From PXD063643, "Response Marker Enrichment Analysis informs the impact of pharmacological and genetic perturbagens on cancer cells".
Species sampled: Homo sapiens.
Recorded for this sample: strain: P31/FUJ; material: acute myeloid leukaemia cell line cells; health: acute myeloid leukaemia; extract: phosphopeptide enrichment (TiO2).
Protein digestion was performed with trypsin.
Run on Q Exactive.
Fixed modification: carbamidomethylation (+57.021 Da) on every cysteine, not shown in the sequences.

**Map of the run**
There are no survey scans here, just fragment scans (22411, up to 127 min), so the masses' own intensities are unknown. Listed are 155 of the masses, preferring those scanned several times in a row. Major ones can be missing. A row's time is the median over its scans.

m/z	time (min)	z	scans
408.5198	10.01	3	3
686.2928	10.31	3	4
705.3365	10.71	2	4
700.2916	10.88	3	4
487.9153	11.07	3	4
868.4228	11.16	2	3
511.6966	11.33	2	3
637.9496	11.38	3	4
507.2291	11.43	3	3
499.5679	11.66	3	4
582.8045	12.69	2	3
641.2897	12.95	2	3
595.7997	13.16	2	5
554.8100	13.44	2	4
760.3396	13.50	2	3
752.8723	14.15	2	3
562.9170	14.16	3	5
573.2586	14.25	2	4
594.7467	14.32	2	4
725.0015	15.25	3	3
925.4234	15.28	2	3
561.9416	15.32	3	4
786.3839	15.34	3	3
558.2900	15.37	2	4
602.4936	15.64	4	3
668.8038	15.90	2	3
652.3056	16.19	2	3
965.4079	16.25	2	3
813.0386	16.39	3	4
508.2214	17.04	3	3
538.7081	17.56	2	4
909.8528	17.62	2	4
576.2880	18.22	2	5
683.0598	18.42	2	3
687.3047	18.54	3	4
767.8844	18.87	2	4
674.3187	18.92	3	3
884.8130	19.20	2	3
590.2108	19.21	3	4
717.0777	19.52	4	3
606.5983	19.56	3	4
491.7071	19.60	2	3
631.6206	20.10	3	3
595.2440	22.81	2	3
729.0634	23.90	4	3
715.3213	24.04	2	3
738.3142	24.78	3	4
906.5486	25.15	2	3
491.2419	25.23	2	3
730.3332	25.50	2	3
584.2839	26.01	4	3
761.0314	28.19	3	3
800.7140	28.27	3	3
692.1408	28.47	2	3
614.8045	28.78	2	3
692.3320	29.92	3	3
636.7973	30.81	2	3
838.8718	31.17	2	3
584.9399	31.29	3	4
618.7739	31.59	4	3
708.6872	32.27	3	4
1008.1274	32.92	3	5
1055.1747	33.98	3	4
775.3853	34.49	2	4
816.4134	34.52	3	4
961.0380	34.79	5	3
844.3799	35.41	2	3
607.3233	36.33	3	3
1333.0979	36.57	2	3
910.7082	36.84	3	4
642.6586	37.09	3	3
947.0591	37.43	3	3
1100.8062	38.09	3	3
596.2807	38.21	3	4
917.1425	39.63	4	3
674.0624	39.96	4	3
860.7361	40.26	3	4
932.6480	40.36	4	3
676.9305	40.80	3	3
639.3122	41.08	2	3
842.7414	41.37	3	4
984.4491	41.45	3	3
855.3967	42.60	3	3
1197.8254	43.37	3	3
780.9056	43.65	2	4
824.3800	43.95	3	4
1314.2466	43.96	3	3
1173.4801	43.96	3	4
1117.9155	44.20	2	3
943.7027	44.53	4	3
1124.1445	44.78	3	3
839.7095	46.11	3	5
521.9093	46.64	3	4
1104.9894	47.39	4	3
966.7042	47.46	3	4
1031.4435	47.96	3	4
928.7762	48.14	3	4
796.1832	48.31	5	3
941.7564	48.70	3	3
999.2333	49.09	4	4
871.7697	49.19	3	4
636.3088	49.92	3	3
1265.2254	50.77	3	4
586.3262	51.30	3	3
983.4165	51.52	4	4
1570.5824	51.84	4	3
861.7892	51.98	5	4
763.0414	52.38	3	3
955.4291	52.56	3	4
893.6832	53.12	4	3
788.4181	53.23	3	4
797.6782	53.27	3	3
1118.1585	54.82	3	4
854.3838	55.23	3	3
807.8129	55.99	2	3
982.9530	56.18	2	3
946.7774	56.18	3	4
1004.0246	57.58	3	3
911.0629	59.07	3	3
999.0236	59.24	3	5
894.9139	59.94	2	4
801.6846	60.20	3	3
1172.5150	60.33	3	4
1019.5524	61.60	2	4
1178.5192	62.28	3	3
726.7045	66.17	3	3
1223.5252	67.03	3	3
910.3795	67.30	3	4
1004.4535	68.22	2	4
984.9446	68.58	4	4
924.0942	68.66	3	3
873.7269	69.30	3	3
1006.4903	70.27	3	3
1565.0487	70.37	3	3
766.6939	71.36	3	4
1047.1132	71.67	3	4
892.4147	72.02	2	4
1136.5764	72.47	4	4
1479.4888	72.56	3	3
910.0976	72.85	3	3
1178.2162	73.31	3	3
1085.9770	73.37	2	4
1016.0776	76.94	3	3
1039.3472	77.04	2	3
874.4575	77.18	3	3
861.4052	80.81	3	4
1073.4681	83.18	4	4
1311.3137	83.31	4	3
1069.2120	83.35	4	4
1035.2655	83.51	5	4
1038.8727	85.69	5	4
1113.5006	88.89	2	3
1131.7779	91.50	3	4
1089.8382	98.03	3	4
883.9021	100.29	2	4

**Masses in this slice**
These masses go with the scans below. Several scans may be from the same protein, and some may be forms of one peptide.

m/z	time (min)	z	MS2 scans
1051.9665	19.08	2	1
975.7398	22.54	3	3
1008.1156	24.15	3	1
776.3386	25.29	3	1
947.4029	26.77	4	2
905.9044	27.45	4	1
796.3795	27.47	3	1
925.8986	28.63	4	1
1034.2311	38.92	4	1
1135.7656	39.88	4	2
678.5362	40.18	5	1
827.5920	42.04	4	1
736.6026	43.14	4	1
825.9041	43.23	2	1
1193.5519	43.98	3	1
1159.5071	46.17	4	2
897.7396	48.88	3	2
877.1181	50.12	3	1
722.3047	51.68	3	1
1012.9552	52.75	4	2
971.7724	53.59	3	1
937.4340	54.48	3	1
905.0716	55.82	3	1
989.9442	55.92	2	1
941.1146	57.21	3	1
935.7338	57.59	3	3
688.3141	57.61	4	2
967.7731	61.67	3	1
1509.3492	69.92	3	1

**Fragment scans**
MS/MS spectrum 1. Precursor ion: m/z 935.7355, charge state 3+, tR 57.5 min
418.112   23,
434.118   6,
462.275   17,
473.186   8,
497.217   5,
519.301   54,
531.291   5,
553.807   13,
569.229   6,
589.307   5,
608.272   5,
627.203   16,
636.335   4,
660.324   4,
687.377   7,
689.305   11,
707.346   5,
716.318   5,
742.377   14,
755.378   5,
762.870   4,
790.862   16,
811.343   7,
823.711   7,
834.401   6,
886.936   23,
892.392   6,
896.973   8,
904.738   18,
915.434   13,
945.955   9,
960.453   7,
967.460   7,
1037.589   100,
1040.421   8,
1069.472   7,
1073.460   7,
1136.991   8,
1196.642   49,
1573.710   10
Peak assignments:
- y9, 1037.589
- y9++, 519.301
- y4, 462.275
- y14++, 790.862
- y10-H3PO4++, 553.807
- y6, 687.377
Top hit: M(+15.99)EDLDQS(+79.97)PLVSSSDS(+79.97)PPRPQPAFK as its M+1 isotope - 55%; or anything else - 45%
From: Reticulon-4 (RTN4, Q9NQC3), if the peptide is right

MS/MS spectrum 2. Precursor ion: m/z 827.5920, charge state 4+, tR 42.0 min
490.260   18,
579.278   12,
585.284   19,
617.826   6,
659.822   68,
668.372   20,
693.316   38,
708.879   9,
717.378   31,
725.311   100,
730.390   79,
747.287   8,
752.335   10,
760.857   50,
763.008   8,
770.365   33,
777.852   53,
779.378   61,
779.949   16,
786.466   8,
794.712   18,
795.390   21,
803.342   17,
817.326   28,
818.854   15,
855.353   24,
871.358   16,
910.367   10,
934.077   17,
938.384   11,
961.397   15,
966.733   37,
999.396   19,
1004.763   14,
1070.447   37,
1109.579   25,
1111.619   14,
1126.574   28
Peak assignments:
- y12++, 659.822
- y14++, 760.857
- y7, 717.378
- y4, 490.260
- b8, 938.384
- y14-NH3++, 752.335
Top hit: T(+79.97)PLSFTNPLHS(+79.97)DDSDSDERNSDGAVTQNK - 15%; or T(+79.97)PLS(+79.97)FTNPLHSDDSDSDERNSDGAVTQNK - 15%; or T(+79.97)PLSFTNPLHSDDS(+79.97)DSDERNSDGAVTQNK - 10%; or T(+79.97)PLSFT(+79.97)NPLHSDDSDSDERNSDGAVTQNK - 5%; or anything else - 55%
The peaks do not settle the modification site.
From: Tyrosine-protein phosphatase non-receptor type 12 (PTPN12, Q05209), if the peptide is right

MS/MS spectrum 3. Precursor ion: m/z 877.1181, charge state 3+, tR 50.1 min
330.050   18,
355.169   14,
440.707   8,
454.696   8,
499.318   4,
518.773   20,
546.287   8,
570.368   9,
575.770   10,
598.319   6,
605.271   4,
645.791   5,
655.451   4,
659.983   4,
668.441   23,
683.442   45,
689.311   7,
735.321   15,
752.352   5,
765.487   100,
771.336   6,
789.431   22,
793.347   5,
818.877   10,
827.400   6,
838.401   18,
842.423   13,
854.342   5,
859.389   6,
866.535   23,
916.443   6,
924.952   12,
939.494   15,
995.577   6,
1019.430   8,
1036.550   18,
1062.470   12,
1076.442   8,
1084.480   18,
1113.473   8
Peak assignments:
- y7, 765.487
- b7, 683.442
- y6, 668.441
- y8, 866.535
- y17-H3PO4++, 924.952
- b6, 570.368
- y9, 995.577
- b5, 499.318
- a7, 655.451
Top hit: KASLVALPEQTAS(+79.97)EEETPPPLLTK - 65%; or KASLVALPEQT(+79.97)ASEEETPPPLLTK - 25%
The peaks do not settle the modification site.
From: Apoptotic chromatin condensation inducer in the nucleus (ACIN1, Q9UKV3)

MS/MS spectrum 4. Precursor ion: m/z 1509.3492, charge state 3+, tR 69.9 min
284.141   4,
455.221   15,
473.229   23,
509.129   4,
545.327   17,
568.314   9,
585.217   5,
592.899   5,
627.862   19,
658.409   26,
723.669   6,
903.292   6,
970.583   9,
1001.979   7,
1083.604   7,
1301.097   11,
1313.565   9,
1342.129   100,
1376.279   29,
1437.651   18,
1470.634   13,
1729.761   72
Peak assignments: none made
Top hit: no reliable match

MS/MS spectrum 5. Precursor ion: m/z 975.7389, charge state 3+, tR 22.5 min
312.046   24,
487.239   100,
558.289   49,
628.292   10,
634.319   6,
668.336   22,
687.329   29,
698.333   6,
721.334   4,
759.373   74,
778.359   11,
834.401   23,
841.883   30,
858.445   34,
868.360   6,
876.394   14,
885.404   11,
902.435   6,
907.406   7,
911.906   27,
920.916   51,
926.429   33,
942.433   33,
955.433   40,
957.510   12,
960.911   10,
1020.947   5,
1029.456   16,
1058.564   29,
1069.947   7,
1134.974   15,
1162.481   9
Peak assignments:
- y7, 759.373
- y8, 858.445
- y10, 1058.564
- y9, 957.510
- y18++, 902.435
Top hit: S(+79.97)PS(+79.97)PGPNHTSNSSNASNATVVPQNSSAR - 10%; or S(+79.97)PSPGPNHTSNSSNAS(+79.97)NATVVPQNSSAR - 10%; or SPS(+79.97)PGPNHTSNSSNAS(+79.97)NATVVPQNSSAR - 10%; or anything else - 70%
The peaks do not settle the modification site.
From: WW domain-containing adapter protein with coiled-coil (WAC, Q9BTA9), if the peptide is right

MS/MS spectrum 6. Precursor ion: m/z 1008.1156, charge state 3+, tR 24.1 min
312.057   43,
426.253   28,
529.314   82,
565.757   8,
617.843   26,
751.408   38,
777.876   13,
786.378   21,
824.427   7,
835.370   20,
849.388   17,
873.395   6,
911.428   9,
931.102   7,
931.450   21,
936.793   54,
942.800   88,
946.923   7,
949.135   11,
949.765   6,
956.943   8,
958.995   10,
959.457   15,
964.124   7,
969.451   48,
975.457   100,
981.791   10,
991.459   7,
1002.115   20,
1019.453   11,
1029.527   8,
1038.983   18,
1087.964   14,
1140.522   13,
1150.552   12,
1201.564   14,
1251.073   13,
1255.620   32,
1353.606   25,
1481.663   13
Peak assignments:
- precursor-H3PO4+++, 975.457
- y5, 529.314
- b7-H3PO4, 751.408
- y12-H3PO4, 1255.620
- y12, 1353.606
- b15-H3PO4++, 786.378
- b15++, 835.370
- precursor-H2O+++, 1002.115
- b7, 849.388
- y8, 911.428
- b10++, 565.757
- y10-H3PO4, 1029.527
- y17++, 946.923
Top hit: RS(+79.97)SLPLDHGSPAQENPESEKSS(+79.97)PAVSR - 35%; or RSS(+79.97)LPLDHGSPAQENPESEKSS(+79.97)PAVSR - 35%; or RS(+79.97)SLPLDHGSPAQENPESEKS(+79.97)SPAVSR - 5%; or RSS(+79.97)LPLDHGSPAQENPESEKS(+79.97)SPAVSR - 5%; or anything else - 20%
The peaks do not settle the modification site.
From: DENN domain-containing protein 4C (DENND4C, Q5VZ89)

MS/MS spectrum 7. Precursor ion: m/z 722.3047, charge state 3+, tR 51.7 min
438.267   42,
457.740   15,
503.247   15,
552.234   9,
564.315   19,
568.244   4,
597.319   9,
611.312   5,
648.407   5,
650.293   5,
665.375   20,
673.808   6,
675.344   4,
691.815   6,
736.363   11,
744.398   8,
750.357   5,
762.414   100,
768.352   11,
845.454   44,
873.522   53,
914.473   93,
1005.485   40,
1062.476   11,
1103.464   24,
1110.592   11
Peak assignments:
- y6, 762.414
- y7-H3PO4, 845.454
- y8-H3PO4, 1005.485
- y8, 1103.464
- y4, 564.315
- y8-H3PO4++, 503.247
- b8-H3PO4, 768.352
- y8++, 552.234
- y6-H2O, 744.398
- y11-H3PO4++, 691.815
- y10++, 650.293
Top hit: TVDSQGPT(+79.97)PVCT(+79.97)PTFLER - 70%; or TVDS(+79.97)QGPTPVCT(+79.97)PTFLER - 15%; or T(+79.97)VDSQGPTPVCT(+79.97)PTFLER - 5%
The peaks do not settle the modification site.
From: MKI67 FHA domain-interacting nucleolar phosphoprotein (NIFK, Q9BYG3)

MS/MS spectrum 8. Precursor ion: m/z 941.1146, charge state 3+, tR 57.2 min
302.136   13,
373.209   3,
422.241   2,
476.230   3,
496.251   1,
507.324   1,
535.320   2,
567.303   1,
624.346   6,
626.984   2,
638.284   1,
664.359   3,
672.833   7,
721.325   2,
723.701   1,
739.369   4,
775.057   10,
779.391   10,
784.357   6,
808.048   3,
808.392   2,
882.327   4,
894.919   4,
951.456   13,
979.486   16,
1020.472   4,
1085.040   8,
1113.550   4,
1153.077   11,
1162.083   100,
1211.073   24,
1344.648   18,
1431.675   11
Peak assignments:
- y22-H3PO4++, 1162.083
- y22++, 1211.073
- y12-H3PO4, 1344.648
- b3, 302.136
- y8, 951.456
- y13-H3PO4, 1431.675
- y20-H3PO4++, 1085.040
- y12-H3PO4++, 672.833
- y5, 624.346
- y21-H3PO4++, 1113.550
- y6, 739.369
- y9-H3PO4, 1020.472
- y16-H3PO4++, 894.919
- y8++, 476.230
- PGPLG internal, 422.241
- PGPLGI internal, 535.320
- y4, 496.251
Top hit: ETAVPGPLGIEDISPNLS(+79.97)PDDKSFSR - 90%
From: TP53-binding protein 1 (TP53BP1, Q12888)

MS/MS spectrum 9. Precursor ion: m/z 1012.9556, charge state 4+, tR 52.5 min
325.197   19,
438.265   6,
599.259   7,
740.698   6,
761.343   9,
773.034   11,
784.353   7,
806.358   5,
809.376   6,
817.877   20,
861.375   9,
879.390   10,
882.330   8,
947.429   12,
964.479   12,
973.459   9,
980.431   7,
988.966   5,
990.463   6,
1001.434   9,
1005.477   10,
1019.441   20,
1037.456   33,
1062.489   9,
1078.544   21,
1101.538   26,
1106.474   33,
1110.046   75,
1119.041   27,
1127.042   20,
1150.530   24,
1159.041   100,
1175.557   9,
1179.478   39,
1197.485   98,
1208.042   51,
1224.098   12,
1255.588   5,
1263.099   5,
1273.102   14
Peak assignments:
- y20-H3PO4++, 1159.041
- b11, 1197.485
- y20++, 1208.042
- b11-H2O, 1179.478
- b10, 1037.456
- b15++, 817.877
- b10-H2O, 1019.441
- b8, 879.390
- b8-H2O, 861.375
- b14++, 761.343
- b15-NH3++, 809.376
- b23++, 1255.588
Top hit: EGPTDHLESACPLNLPLQNNHTAADM(+15.99)YLS(+79.97)PVRS(+79.97)PK - 40%; or EGPTDHLESACPLNLPLQNNHTAADM(+15.99)Y(+79.97)LSPVRS(+79.97)PK - 10%; or EGPTDHLESACPLNLPLQNNHTAADM(+15.99)Y(+79.97)LS(+79.97)PVRSPK - 5%; or anything else - 45%
The peaks do not settle the modification site.
From: Retinoblastoma-associated protein (RB1, P06400), if the peptide is right

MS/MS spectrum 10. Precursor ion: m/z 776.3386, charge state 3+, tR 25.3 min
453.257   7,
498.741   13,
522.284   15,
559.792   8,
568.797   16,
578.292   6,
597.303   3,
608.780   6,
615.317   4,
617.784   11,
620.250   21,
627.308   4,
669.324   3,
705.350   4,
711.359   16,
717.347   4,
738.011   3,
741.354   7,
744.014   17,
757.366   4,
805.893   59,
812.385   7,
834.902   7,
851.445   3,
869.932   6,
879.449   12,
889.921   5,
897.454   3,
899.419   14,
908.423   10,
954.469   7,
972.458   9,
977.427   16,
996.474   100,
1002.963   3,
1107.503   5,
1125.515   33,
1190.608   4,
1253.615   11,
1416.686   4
Peak assignments: none made
Top hit: no peptide assigned

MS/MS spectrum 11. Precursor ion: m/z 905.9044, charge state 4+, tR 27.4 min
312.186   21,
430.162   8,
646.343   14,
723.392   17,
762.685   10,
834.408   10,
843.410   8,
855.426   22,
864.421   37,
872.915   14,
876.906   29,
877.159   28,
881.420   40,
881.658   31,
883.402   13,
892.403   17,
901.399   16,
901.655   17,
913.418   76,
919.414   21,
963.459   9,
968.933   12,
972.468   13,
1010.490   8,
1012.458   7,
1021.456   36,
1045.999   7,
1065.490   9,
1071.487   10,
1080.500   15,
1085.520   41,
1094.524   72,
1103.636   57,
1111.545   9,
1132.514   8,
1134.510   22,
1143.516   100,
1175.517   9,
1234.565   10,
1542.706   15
Peak assignments:
- y10-NH3, 1094.524
- precursor-H3PO4++++, 881.420
- y8-NH3, 864.421
- y17++, 919.414
- precursor-NH3++++, 901.655
- y6, 723.392
- b17++, 892.403
- precursor-H2O++++, 901.399
- b17-H2O++, 883.402
- b23++, 1175.517
- y10, 1111.545
- b31+++, 1065.490
- b17-H3PO4++, 843.410
- y9, 1010.490
Top hit: KS(+79.97)SFNVSDVARPEAAGSPPEEGGCTEGTPAKDHR - 20%; or KSS(+79.97)FNVSDVARPEAAGSPPEEGGCTEGTPAKDHR - 20%; or KSSFNVS(+79.97)DVARPEAAGSPPEEGGCTEGTPAKDHR - 10%; or anything else - 50%
The peaks do not settle the modification site.
From: Rho GTPase-activating protein 45 (ARHGAP45, Q92619), if the peptide is right

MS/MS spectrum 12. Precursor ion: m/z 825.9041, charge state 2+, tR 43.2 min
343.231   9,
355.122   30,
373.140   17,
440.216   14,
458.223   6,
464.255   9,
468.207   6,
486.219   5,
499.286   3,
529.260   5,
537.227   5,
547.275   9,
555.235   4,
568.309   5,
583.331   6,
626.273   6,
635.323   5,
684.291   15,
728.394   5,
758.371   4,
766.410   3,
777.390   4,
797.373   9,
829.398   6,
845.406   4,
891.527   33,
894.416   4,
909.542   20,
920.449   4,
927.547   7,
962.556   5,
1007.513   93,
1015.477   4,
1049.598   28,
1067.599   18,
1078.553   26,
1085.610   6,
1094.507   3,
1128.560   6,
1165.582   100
Peak assignments:
- y11, 1165.582
- y9, 1007.513
- b3-H2O, 355.122
- y10, 1078.553
- y9-H3PO4, 909.542
- y11-H3PO4, 1067.599
- b3, 373.140
- y6, 684.291
- y7, 797.373
- y3, 343.231
- b4-H2O, 468.207
- a4, 458.223
- b6-H2O, 626.273
- b4, 486.219
- b5-H2O, 555.235
- y5-H3PO4, 499.286
Top hit: EENISAPLISSS(+79.97)PVK - 75%; or EENISAPLISS(+79.97)SPVK - 15%; or EENISAPLIS(+79.97)SSPVK - 5%
The peaks do not settle the modification site.
From: FERM domain-containing protein 3 (FRMD3, A2A2Y4)

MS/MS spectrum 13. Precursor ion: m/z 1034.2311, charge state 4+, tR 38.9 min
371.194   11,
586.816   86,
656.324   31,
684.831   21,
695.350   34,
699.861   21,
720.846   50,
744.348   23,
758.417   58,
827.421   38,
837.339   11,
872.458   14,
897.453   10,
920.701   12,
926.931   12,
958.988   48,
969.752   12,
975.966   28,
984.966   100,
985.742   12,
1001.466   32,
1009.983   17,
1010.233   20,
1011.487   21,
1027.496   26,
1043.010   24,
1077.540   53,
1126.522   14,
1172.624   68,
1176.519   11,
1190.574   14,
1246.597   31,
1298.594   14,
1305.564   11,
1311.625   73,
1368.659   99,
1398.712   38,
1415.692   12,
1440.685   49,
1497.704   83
Peak assignments:
- y10++, 586.816
- y10, 1172.624
- y18-H3PO4++, 958.988
- y12, 1398.712
- y15++, 827.421
- y28+++, 1001.466
- b18-H3PO4++, 975.966
- y12++, 699.861
- b19-H3PO4++, 1011.487
- y21-H3PO4++, 1126.522
- b3, 371.194
Top hit: LEQPEEDKYSKPTAPAPS(+79.97)APPS(+79.97)PSAPEPPKADLFEQK - 25%; or LEQPEEDKYS(+79.97)KPTAPAPSAPPS(+79.97)PSAPEPPKADLFEQK - 15%; or LEQPEEDKYSKPT(+79.97)APAPSAPPS(+79.97)PSAPEPPKADLFEQK - 15%; or anything else - 45%
The peaks do not settle the modification site.
From: Protein AF-17 (MLLT6, P55198), if the peptide is right

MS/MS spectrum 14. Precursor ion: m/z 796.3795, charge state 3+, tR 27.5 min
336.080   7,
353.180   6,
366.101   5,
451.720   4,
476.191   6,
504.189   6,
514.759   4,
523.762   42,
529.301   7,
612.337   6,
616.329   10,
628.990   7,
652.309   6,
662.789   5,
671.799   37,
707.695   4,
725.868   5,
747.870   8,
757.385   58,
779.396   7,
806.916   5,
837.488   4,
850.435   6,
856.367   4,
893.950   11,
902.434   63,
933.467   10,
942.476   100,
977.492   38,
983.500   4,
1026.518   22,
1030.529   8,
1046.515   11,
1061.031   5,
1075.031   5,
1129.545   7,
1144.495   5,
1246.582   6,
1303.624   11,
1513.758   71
Peak assignments:
- y18++, 942.476
- y14, 1513.758
- y8, 902.434
- y14++, 757.385
- y20++, 1026.518
- y17++, 893.950
- y12, 1303.624
- y18-H2O++, 933.467
- y9, 1030.529
- a5, 476.191
- y12++, 652.309
- y16++, 850.435
- PLGSEK internal, 612.337
- b5, 504.189
- PAPS internal, 353.180
- y15++, 806.916
- y21-H3PO4++, 1061.031
- y8++, 451.720
- b9-H2O, 856.367
Top hit: APS(+79.97)PAPSSVPLGSEKPSNVSQDR - 99%
From: Ankyrin repeat domain-containing protein 17 (ANKRD17, O75179)

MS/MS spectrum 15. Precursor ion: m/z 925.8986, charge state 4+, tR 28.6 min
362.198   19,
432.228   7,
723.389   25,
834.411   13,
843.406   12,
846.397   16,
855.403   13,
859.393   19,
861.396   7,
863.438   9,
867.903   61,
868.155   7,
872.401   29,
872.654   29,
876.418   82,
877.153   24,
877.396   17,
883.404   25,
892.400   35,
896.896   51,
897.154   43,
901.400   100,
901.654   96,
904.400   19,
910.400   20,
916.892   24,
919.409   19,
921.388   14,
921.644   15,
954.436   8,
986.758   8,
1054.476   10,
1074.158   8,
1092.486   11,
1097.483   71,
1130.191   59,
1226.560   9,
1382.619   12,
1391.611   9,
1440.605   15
Peak assignments:
- precursor-H3PO4++++, 901.400
- precursor-H3PO4++++ isotope, 901.654
- b17++, 892.400
- b17-H2O++, 883.404
- y6, 723.389
- y17-H3PO4++, 910.400
- y7, 904.400
- y6++, 362.198
- precursor-NH3++++, 921.644
- b28-H3PO4++, 1440.605
- precursor-H2O++++, 921.388
- b17-H3PO4++, 843.406
- y8-H3PO4, 863.438
- b4-H2O, 432.228
Top hit: KSSFNVSDVARPEAAGS(+79.97)PPEEGGCTEGT(+79.97)PAKDHR - 15%; or KSSFNVS(+79.97)DVARPEAAGSPPEEGGCTEGT(+79.97)PAKDHR - 15%; or KS(+79.97)SFNVSDVARPEAAGSPPEEGGCTEGT(+79.97)PAKDHR - 10%; or KSS(+79.97)FNVSDVARPEAAGSPPEEGGCTEGT(+79.97)PAKDHR - 10%; or anything else - 50%
The peaks do not settle the modification site.
From: Rho GTPase-activating protein 45 (ARHGAP45, Q92619), if the peptide is right

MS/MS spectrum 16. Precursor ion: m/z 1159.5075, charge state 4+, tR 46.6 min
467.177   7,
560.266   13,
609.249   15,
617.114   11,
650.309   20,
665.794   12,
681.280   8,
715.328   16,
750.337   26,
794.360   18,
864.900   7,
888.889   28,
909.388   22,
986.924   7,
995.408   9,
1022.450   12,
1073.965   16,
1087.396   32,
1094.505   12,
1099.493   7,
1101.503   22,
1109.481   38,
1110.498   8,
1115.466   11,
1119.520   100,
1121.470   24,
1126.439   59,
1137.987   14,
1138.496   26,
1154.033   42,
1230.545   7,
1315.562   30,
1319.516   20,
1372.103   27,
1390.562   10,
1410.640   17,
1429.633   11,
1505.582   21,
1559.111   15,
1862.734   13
Peak assignments: none made
Top hit: CYAYIETSSNSADIDKM(+15.99)TNGETSSYWQSDGSACSHWIRLK - 15%; or VLRGCWLLY(+79.97)YQEDMFVNHCVLEEGLYADLTSCGCPASK as its M+1 isotope - 15%; or VLRGCWLLYY(+79.97)QEDMFVNHCVLEEGLYADLTSCGCPASK as its M+1 isotope - 5%; or VLRGCWLLY(+79.97)YQEDMFVN(+0.98)HCVLEEGLYADLTSCGCPASK - 5%; or anything else - 60%

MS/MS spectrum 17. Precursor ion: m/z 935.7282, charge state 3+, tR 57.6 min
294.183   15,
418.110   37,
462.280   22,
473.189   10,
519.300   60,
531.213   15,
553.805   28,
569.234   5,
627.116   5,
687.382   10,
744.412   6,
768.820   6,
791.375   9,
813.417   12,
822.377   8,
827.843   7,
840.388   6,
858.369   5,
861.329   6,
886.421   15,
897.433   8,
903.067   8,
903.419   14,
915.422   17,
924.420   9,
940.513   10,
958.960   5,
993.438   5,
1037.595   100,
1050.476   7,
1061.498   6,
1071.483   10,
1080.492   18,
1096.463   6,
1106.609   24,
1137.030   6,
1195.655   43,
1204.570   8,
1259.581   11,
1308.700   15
Peak assignments:
- y9, 1037.595
- y9++, 519.300
- y10-H3PO4++, 553.805
- y10-H3PO4, 1106.609
- y4, 462.280
- y2, 294.183
- EDLD internal, 473.189
- y6, 687.382
- y10, 1204.570
- y15++, 840.388
Top hit: M(+15.99)EDLDQS(+79.97)PLVSSSDS(+79.97)PPRPQPAFK as its M+1 isotope - 50%; or M(+15.99)EDLDQ(+0.98)S(+79.97)PLVSSSDS(+79.97)PPRPQPAFK - 20%; or M(+15.99)EDLDQSPLVS(+79.97)SSDS(+79.97)PPRPQPAFK as its M+1 isotope - 5%; or M(+15.99)EDLDQSPLVSS(+79.97)SDS(+79.97)PPRPQPAFK as its M+1 isotope - 5%; or anything else - 20%
From: Reticulon-4 (RTN4, Q9NQC3)

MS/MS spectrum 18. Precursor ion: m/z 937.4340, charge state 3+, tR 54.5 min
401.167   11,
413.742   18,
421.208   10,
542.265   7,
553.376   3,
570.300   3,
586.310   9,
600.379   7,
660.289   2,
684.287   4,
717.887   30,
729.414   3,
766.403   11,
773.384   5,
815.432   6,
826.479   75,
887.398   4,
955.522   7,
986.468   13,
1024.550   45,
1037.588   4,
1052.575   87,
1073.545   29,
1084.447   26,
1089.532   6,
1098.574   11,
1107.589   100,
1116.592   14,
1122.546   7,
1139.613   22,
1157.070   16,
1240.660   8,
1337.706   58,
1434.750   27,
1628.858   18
Peak assignments:
- y9, 1052.575
- y7, 826.479
- y12, 1337.706
- y19-H3PO4++, 1024.550
- y13++, 717.887
- y19++, 1073.545
- y13, 1434.750
- b10-H3PO4, 1084.447
- y10, 1139.613
- y15, 1628.858
- y7++, 413.742
- b4, 401.167
- y14++, 766.403
- y11, 1240.660
- y5, 600.379
- y8, 955.522
- y10++, 570.300
- y6, 729.414
Top hit: (+42.01)-ASEAPS(+79.97)PPRS(+79.97)PPPPTSPEPELAQLR - 75%; or (+42.01)-AS(+79.97)EAPSPPRS(+79.97)PPPPTSPEPELAQLR - 25%
The peaks do not settle the modification site.
From: Angiogenic factor with G patch and FHA domains 1 (AGGF1, Q8N302)

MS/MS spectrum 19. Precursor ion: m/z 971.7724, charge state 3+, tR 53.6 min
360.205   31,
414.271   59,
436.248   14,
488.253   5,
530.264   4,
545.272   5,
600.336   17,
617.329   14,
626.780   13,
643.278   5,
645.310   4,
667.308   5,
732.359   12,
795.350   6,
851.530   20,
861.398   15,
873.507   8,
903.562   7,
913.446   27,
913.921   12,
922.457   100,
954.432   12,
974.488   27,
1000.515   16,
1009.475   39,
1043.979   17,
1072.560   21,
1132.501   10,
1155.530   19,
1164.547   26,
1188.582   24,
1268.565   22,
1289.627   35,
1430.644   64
Peak assignments:
- y18++, 1009.475
- y11, 1289.627
- y8, 974.488
- y22-H3PO4++, 1164.547
- y10, 1188.582
- y19-H3PO4++, 1043.979
- y7, 861.398
- y5, 617.329
- y6, 732.359
- b4, 488.253
- b5, 545.272
- y11++, 645.310
Top hit: M(+15.99)VIQGPSS(+79.97)PQGEAM(+15.99)VTDVLEDQKEGR - 85%; or anything else - 15%
From: TP53-binding protein 1 (TP53BP1, Q12888)

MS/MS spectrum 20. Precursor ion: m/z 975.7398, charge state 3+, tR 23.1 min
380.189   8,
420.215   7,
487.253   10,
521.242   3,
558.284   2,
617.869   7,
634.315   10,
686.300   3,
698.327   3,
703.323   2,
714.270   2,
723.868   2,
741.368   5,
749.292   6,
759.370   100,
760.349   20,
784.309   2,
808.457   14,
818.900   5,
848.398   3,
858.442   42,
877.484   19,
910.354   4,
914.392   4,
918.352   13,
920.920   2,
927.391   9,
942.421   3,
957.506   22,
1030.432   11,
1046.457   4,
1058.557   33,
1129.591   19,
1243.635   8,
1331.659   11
Peak assignments:
- y7, 759.370
- y8, 858.442
- y10, 1058.557
- y9, 957.506
- y11, 1129.591
- y7++, 380.189
- y12, 1243.635
- y4, 420.215
- b15-H3PO4++, 749.292
- y7-H2O, 741.368
Top hit: S(+79.97)PS(+79.97)PGPNHTSNSSNASNATVVPQNSSAR - 20%; or S(+79.97)PSPGPNHTSNS(+79.97)SNASNATVVPQNSSAR - 10%; or S(+79.97)PSPGPNHTSNSS(+79.97)NASNATVVPQNSSAR - 10%; or SPS(+79.97)PGPNHTSNS(+79.97)SNASNATVVPQNSSAR - 10%; or anything else - 50%
The peaks do not settle the modification site.
From: WW domain-containing adapter protein with coiled-coil (WAC, Q9BTA9), if the peptide is right

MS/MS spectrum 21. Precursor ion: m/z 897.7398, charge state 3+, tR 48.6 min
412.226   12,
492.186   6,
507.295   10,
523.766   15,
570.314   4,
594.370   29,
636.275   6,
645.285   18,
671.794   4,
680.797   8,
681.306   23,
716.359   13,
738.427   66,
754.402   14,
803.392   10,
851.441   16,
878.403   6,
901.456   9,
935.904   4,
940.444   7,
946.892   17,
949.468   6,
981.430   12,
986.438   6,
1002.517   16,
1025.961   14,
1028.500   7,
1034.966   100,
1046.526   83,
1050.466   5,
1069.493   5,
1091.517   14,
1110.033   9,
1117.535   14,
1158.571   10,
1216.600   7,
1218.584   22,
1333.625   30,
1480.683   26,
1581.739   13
Peak assignments: none made
Top hit: none found

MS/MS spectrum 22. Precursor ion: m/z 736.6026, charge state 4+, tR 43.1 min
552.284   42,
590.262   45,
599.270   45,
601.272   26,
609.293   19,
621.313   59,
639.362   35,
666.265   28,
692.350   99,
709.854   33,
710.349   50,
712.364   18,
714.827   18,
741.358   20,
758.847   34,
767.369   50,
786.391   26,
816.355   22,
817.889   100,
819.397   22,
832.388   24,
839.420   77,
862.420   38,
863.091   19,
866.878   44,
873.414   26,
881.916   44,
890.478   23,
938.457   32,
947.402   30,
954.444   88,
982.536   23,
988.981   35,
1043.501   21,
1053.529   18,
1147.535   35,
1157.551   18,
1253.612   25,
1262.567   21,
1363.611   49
Peak assignments:
- y14-H3PO4++, 817.889
- y12-H3PO4++ isotope, 710.349
- y13-H3PO4++, 767.369
- y14++, 866.878
- y15-H3PO4++, 881.916
- y9-H3PO4++, 552.284
- y17-H3PO4++, 988.981
- y5-H2O, 639.362
- y12++, 758.847
- y12-H3PO4++, 709.854
- y16-H3PO4++, 938.457
- y9++, 601.272
- y13++, 816.355
- b6, 741.358
Top hit: LFLDHDKTLQTDSIDS(+79.97)FETQRTPR - 55%; or LFLDHDKTLQTDSIDSFETQRT(+79.97)PR - 30%; or LFLDHDKTLQTDSIDSFET(+79.97)QRTPR - 5%
The peaks do not settle the modification site.
From: Retinoblastoma-associated protein (RB1, P06400)

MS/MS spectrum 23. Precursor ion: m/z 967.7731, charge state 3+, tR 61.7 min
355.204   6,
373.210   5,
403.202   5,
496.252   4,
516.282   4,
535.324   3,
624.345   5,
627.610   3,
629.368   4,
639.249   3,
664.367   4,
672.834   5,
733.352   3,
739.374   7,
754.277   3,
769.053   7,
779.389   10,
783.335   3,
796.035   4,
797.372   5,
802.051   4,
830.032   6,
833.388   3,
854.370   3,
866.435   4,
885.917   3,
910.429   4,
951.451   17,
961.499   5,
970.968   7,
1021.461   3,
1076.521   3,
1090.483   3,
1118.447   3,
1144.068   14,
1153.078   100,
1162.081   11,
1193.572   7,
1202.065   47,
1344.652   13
Compared with scan 8, this peptide measures about 79.98 Da heavier. The peaks in common include that scan's y4, y5, y6 and y8.
Peak assignments:
- y22-H3PO4++, 1202.065
- y8, 951.451
- y12-H3PO4, 1344.652
- y6, 739.374
- y12-H3PO4++, 672.834
- y5, 624.345
- y4, 496.252
- y9, 1118.447
- PGPLGI internal, 535.324
Top hit: ETAVPGPLGIEDIS(+79.97)PNLS(+79.97)PDDKSFSR - 70%; or ET(+79.97)AVPGPLGIEDISPNLS(+79.97)PDDKSFSR - 15%
The peaks do not settle the modification site.
From: TP53-binding protein 1 (TP53BP1, Q12888)

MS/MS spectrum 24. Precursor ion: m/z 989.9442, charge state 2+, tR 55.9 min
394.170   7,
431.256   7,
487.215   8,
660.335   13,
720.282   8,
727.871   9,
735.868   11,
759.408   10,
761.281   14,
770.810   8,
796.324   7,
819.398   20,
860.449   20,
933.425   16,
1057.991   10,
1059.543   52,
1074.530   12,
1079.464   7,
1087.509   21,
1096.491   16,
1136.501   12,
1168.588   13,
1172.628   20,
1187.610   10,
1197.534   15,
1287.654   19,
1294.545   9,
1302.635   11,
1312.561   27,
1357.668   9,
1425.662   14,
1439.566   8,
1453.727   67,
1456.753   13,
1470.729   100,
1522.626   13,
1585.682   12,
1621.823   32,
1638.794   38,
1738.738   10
Peak assignments: none made
Top hit: not identified

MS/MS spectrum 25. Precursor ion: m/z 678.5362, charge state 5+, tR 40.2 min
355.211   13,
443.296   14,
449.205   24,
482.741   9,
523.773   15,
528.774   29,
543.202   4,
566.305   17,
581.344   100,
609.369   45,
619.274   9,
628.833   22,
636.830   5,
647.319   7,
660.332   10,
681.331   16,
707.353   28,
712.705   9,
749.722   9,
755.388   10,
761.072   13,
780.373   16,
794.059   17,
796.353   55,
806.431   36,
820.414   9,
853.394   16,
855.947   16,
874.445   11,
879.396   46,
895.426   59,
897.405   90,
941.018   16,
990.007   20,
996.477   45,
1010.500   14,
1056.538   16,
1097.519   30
Peak assignments:
- b8, 897.405
- b7, 796.353
- b8-H2O, 879.396
- y6-H3PO4, 609.369
- y15-H3PO4++, 806.431
- y6, 707.353
- b8++, 449.205
- y18++, 990.007
- b5, 566.305
- y18-H3PO4++, 941.018
- b6, 681.331
- b9, 1010.500
- y4, 443.296
- b3, 355.211
- y21+++, 755.388
- y18+++, 660.332
- b11-NH3++, 619.274
- y30^5, 647.319
- PNDDT internal, 543.202
Top hit: RPTPNDDTLDEGVGLVHSNIATEHIPS(+79.97)PAKK - 90%
From: Hydroxymethylglutaryl-CoA synthase, cytoplasmic (HMGCS1, Q01581)

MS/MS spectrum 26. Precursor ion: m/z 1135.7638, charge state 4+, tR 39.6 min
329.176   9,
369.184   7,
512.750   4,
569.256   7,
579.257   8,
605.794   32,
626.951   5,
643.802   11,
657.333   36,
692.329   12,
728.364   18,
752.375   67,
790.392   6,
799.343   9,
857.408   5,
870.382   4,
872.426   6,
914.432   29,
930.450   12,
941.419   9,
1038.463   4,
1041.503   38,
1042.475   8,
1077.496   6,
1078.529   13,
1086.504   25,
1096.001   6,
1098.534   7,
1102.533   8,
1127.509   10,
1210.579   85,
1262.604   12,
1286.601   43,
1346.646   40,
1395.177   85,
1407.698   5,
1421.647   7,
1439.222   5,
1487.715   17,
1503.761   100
Peak assignments: none made
Top hit: no confident match

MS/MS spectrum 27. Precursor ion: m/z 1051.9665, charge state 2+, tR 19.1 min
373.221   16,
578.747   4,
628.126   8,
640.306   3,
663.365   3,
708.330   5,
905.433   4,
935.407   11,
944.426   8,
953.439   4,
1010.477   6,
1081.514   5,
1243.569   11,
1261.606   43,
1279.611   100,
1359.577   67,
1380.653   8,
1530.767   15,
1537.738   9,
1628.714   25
Peak assignments:
- y13, 1359.577
- y13-H3PO4, 1261.606
- y16, 1628.714
- y3, 373.221
- y16-H3PO4, 1530.767
- y10, 1010.477
- y11, 1081.514
- y9-H2O, 905.433
Top hit: SNVSSPATPT(+79.97)ASSSSSTTPTR - 35%; or SNVSSPAT(+79.97)PTASSSSSTTPTR - 15%; or SNVSSPATPTASSSSSTT(+79.97)PTR - 10%; or SNVSS(+79.97)PATPTASSSSSTTPTR - 5%; or anything else - 35%
The peaks do not settle the modification site.
From: TP53-binding protein 1 (TP53BP1, Q12888), if the peptide is right

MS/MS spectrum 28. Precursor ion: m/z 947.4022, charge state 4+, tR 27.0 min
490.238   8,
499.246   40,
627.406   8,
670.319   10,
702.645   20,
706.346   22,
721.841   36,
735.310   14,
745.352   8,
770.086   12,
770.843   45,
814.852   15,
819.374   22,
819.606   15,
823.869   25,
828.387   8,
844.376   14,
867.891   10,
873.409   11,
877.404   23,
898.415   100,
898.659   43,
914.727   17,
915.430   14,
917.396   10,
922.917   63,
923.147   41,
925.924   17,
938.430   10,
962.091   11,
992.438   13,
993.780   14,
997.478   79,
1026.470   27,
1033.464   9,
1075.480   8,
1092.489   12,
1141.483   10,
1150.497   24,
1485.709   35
Peak assignments: none made
Top hit: no peptide assigned

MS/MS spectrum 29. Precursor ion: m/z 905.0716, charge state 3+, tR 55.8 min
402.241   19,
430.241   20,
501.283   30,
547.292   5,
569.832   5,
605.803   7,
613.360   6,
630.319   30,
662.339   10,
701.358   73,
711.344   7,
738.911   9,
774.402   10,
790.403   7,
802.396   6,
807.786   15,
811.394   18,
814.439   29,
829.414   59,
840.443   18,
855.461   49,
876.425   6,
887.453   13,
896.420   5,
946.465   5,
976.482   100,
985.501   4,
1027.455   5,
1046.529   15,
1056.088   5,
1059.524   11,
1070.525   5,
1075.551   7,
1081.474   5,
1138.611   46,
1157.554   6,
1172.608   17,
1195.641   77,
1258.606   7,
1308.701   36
Peak assignments:
- y9, 976.482
- y7, 701.358
- y8, 829.414
- y5, 501.283
- y6, 630.319
- y4, 430.241
- y8-H2O, 811.394
- y11, 1172.608
- y10, 1075.551
- b11, 1157.554
Top hit: S(+79.97)NSAPLIHGLSDTS(+79.97)PVFQAEAPSAR as its M+1 isotope - 35%; or SNS(+79.97)APLIHGLSDTS(+79.97)PVFQAEAPSAR as its M+1 isotope - 20%; or S(+79.97)NSAPLIHGLSDT(+79.97)SPVFQAEAPSAR as its M+1 isotope - 5%; or S(+79.97)NSAPLIHGLS(+79.97)DTSPVFQAEAPSAR as its M+1 isotope - 5%; or anything else - 35%
The peaks do not settle the modification site.
From: PPP2R1A-PPP2R2A-interacting phosphatase regulator 1 (PABIR1, Q96E09), if the peptide is right

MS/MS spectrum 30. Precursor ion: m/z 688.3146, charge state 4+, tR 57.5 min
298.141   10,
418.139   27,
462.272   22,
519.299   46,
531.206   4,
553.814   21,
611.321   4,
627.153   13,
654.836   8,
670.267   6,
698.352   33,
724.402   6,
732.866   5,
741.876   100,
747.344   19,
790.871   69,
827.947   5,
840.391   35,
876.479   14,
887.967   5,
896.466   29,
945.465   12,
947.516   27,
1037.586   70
Peak assignments:
- y14-H3PO4++, 741.876
- y9, 1037.586
- y14++, 790.871
- y9++, 519.299
- y15++, 840.391
- y13-H3PO4++, 698.352
- y17-H3PO4++, 896.466
- y4, 462.272
- y10-H3PO4++, 553.814
- y13++, 747.344
- y17++, 945.465
- y12-H3PO4++, 654.836
- y11-H3PO4++, 611.321
- b4, 531.206
Top hit: (+42.01)-MEDLDQSPLVSSSDS(+79.97)PPRPQPAFK - 90%
From: Reticulon-4 (RTN4, Q9NQC3)

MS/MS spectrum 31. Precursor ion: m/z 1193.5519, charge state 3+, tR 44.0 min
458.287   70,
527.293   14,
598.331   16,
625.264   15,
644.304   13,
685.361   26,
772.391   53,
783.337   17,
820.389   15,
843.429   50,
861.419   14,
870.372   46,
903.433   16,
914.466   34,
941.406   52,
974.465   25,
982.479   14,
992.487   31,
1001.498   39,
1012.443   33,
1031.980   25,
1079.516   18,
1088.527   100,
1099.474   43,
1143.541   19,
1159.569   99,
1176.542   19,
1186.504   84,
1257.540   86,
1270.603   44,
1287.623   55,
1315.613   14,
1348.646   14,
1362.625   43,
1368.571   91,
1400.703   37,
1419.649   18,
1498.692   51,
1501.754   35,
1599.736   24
Peak assignments:
- y12-H3PO4, 1088.527
- y13-H3PO4, 1159.569
- y14-NH3, 1368.571
- y13, 1257.540
- y12, 1186.504
- y14-H3PO4, 1287.623
- y8-H3PO4, 772.391
- y9, 941.406
- y15, 1498.692
- y9-H3PO4, 843.429
- y8, 870.372
- b13, 1362.625
- y11, 1099.474
- y11-H3PO4, 1001.498
- y15-H3PO4, 1400.703
- y16-H3PO4, 1501.754
- y10-H3PO4, 914.466
- y10, 1012.443
- b9, 992.487
- y7-H3PO4, 685.361
- b9-H2O, 974.465
- y21++, 1031.980
- y16, 1599.736
- b11-H2O, 1176.542
- b14, 1419.649
- b10, 1079.516
- y7, 783.337
- y6-H3PO4, 598.331
- b8-H2O, 903.433
- y5, 625.264
- b7, 820.389
- y5-H3PO4, 527.293
Top hit: INKTS(+79.97)PVTASDPAGPSYAAATLQASSAASSAS(+79.97)PVSR - 70%; or INKTS(+79.97)PVTASDPAGPSYAAATLQASSAASSASPVS(+79.97)R - 10%; or INKT(+79.97)SPVTASDPAGPSYAAATLQASSAASSAS(+79.97)PVSR - 10%
The peaks do not settle the modification site.
From: DNA repair protein XRCC1 (XRCC1, P18887)

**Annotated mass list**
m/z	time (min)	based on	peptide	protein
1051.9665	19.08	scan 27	SNVSSPATPT(+79.97)ASSSSSTTPTR (only a guess)	TP53BP1, if the peptide is right
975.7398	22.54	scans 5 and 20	S(+79.97)PS(+79.97)PGPNHTSNSSNASNATVVPQNSSAR (only a guess)	WAC, if the peptide is right
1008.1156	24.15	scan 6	RS(+79.97)SLPLDHGSPAQENPESEKSS(+79.97)PAVSR (site uncertain)	DENND4C
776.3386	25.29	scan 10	no label	-
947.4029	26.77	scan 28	no label	-
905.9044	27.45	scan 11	KS(+79.97)SFNVSDVARPEAAGSPPEEGGCTEGTPAKDHR (only a guess)	ARHGAP45, if the peptide is right
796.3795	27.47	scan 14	APS(+79.97)PAPSSVPLGSEKPSNVSQDR	ANKRD17
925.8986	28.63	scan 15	KSSFNVSDVARPEAAGS(+79.97)PPEEGGCTEGT(+79.97)PAKDHR (only a guess)	ARHGAP45, if the peptide is right
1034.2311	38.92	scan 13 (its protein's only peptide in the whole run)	LEQPEEDKYSKPTAPAPS(+79.97)APPS(+79.97)PSAPEPPKADLFEQK (only a guess)	MLLT6, if the peptide is right (rests on one peptide)
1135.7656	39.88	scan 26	no label	-
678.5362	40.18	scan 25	RPTPNDDTLDEGVGLVHSNIATEHIPS(+79.97)PAKK	HMGCS1
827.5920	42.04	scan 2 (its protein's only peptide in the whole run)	T(+79.97)PLSFTNPLHS(+79.97)DDSDSDERNSDGAVTQNK (only a guess)	PTPN12, if the peptide is right (rests on one peptide)
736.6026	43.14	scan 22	LFLDHDKTLQTDSIDS(+79.97)FETQRTPR (site uncertain)	RB1
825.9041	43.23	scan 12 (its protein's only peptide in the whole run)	EENISAPLISSS(+79.97)PVK (site uncertain)	FRMD3 (rests on one peptide)
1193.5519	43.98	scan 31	INKTS(+79.97)PVTASDPAGPSYAAATLQASSAASSAS(+79.97)PVSR (site uncertain)	XRCC1
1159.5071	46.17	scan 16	CYAYIETSSNSADIDKM(+15.99)TNGETSSYWQSDGSACSHWIRLK (only a guess)	-
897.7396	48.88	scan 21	no label	-
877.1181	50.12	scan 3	KASLVALPEQTAS(+79.97)EEETPPPLLTK (site uncertain)	ACIN1
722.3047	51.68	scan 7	TVDSQGPT(+79.97)PVCT(+79.97)PTFLER (site uncertain)	NIFK
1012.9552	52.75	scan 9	EGPTDHLESACPLNLPLQNNHTAADM(+15.99)YLS(+79.97)PVRS(+79.97)PK (only a guess)	RB1, if the peptide is right
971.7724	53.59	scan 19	M(+15.99)VIQGPSS(+79.97)PQGEAM(+15.99)VTDVLEDQKEGR	TP53BP1
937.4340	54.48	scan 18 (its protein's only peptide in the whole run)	(+42.01)-ASEAPS(+79.97)PPRS(+79.97)PPPPTSPEPELAQLR (site uncertain)	AGGF1 (rests on one peptide)
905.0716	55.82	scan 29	S(+79.97)NSAPLIHGLSDTS(+79.97)PVFQAEAPSAR as its M+1 isotope (only a guess)	PABIR1, if the peptide is right
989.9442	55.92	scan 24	no label	-
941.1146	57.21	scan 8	ETAVPGPLGIEDISPNLS(+79.97)PDDKSFSR	TP53BP1
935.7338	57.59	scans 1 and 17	M(+15.99)EDLDQS(+79.97)PLVSSSDS(+79.97)PPRPQPAFK as its M+1 isotope (uncertain)	RTN4, if the peptide is right
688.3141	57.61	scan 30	(+42.01)-MEDLDQSPLVSSSDS(+79.97)PPRPQPAFK	RTN4
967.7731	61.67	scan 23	ETAVPGPLGIEDIS(+79.97)PNLS(+79.97)PDDKSFSR (site uncertain)	TP53BP1
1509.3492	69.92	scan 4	no label	-

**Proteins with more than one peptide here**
- Scans 8, 19 and 23: 2 peptides of TP53-binding protein 1 (TP53BP1, Q12888). These scans cover residues 1107-1132 and 1413-1438 of its 1972 residues. Scan 27 may belong here too.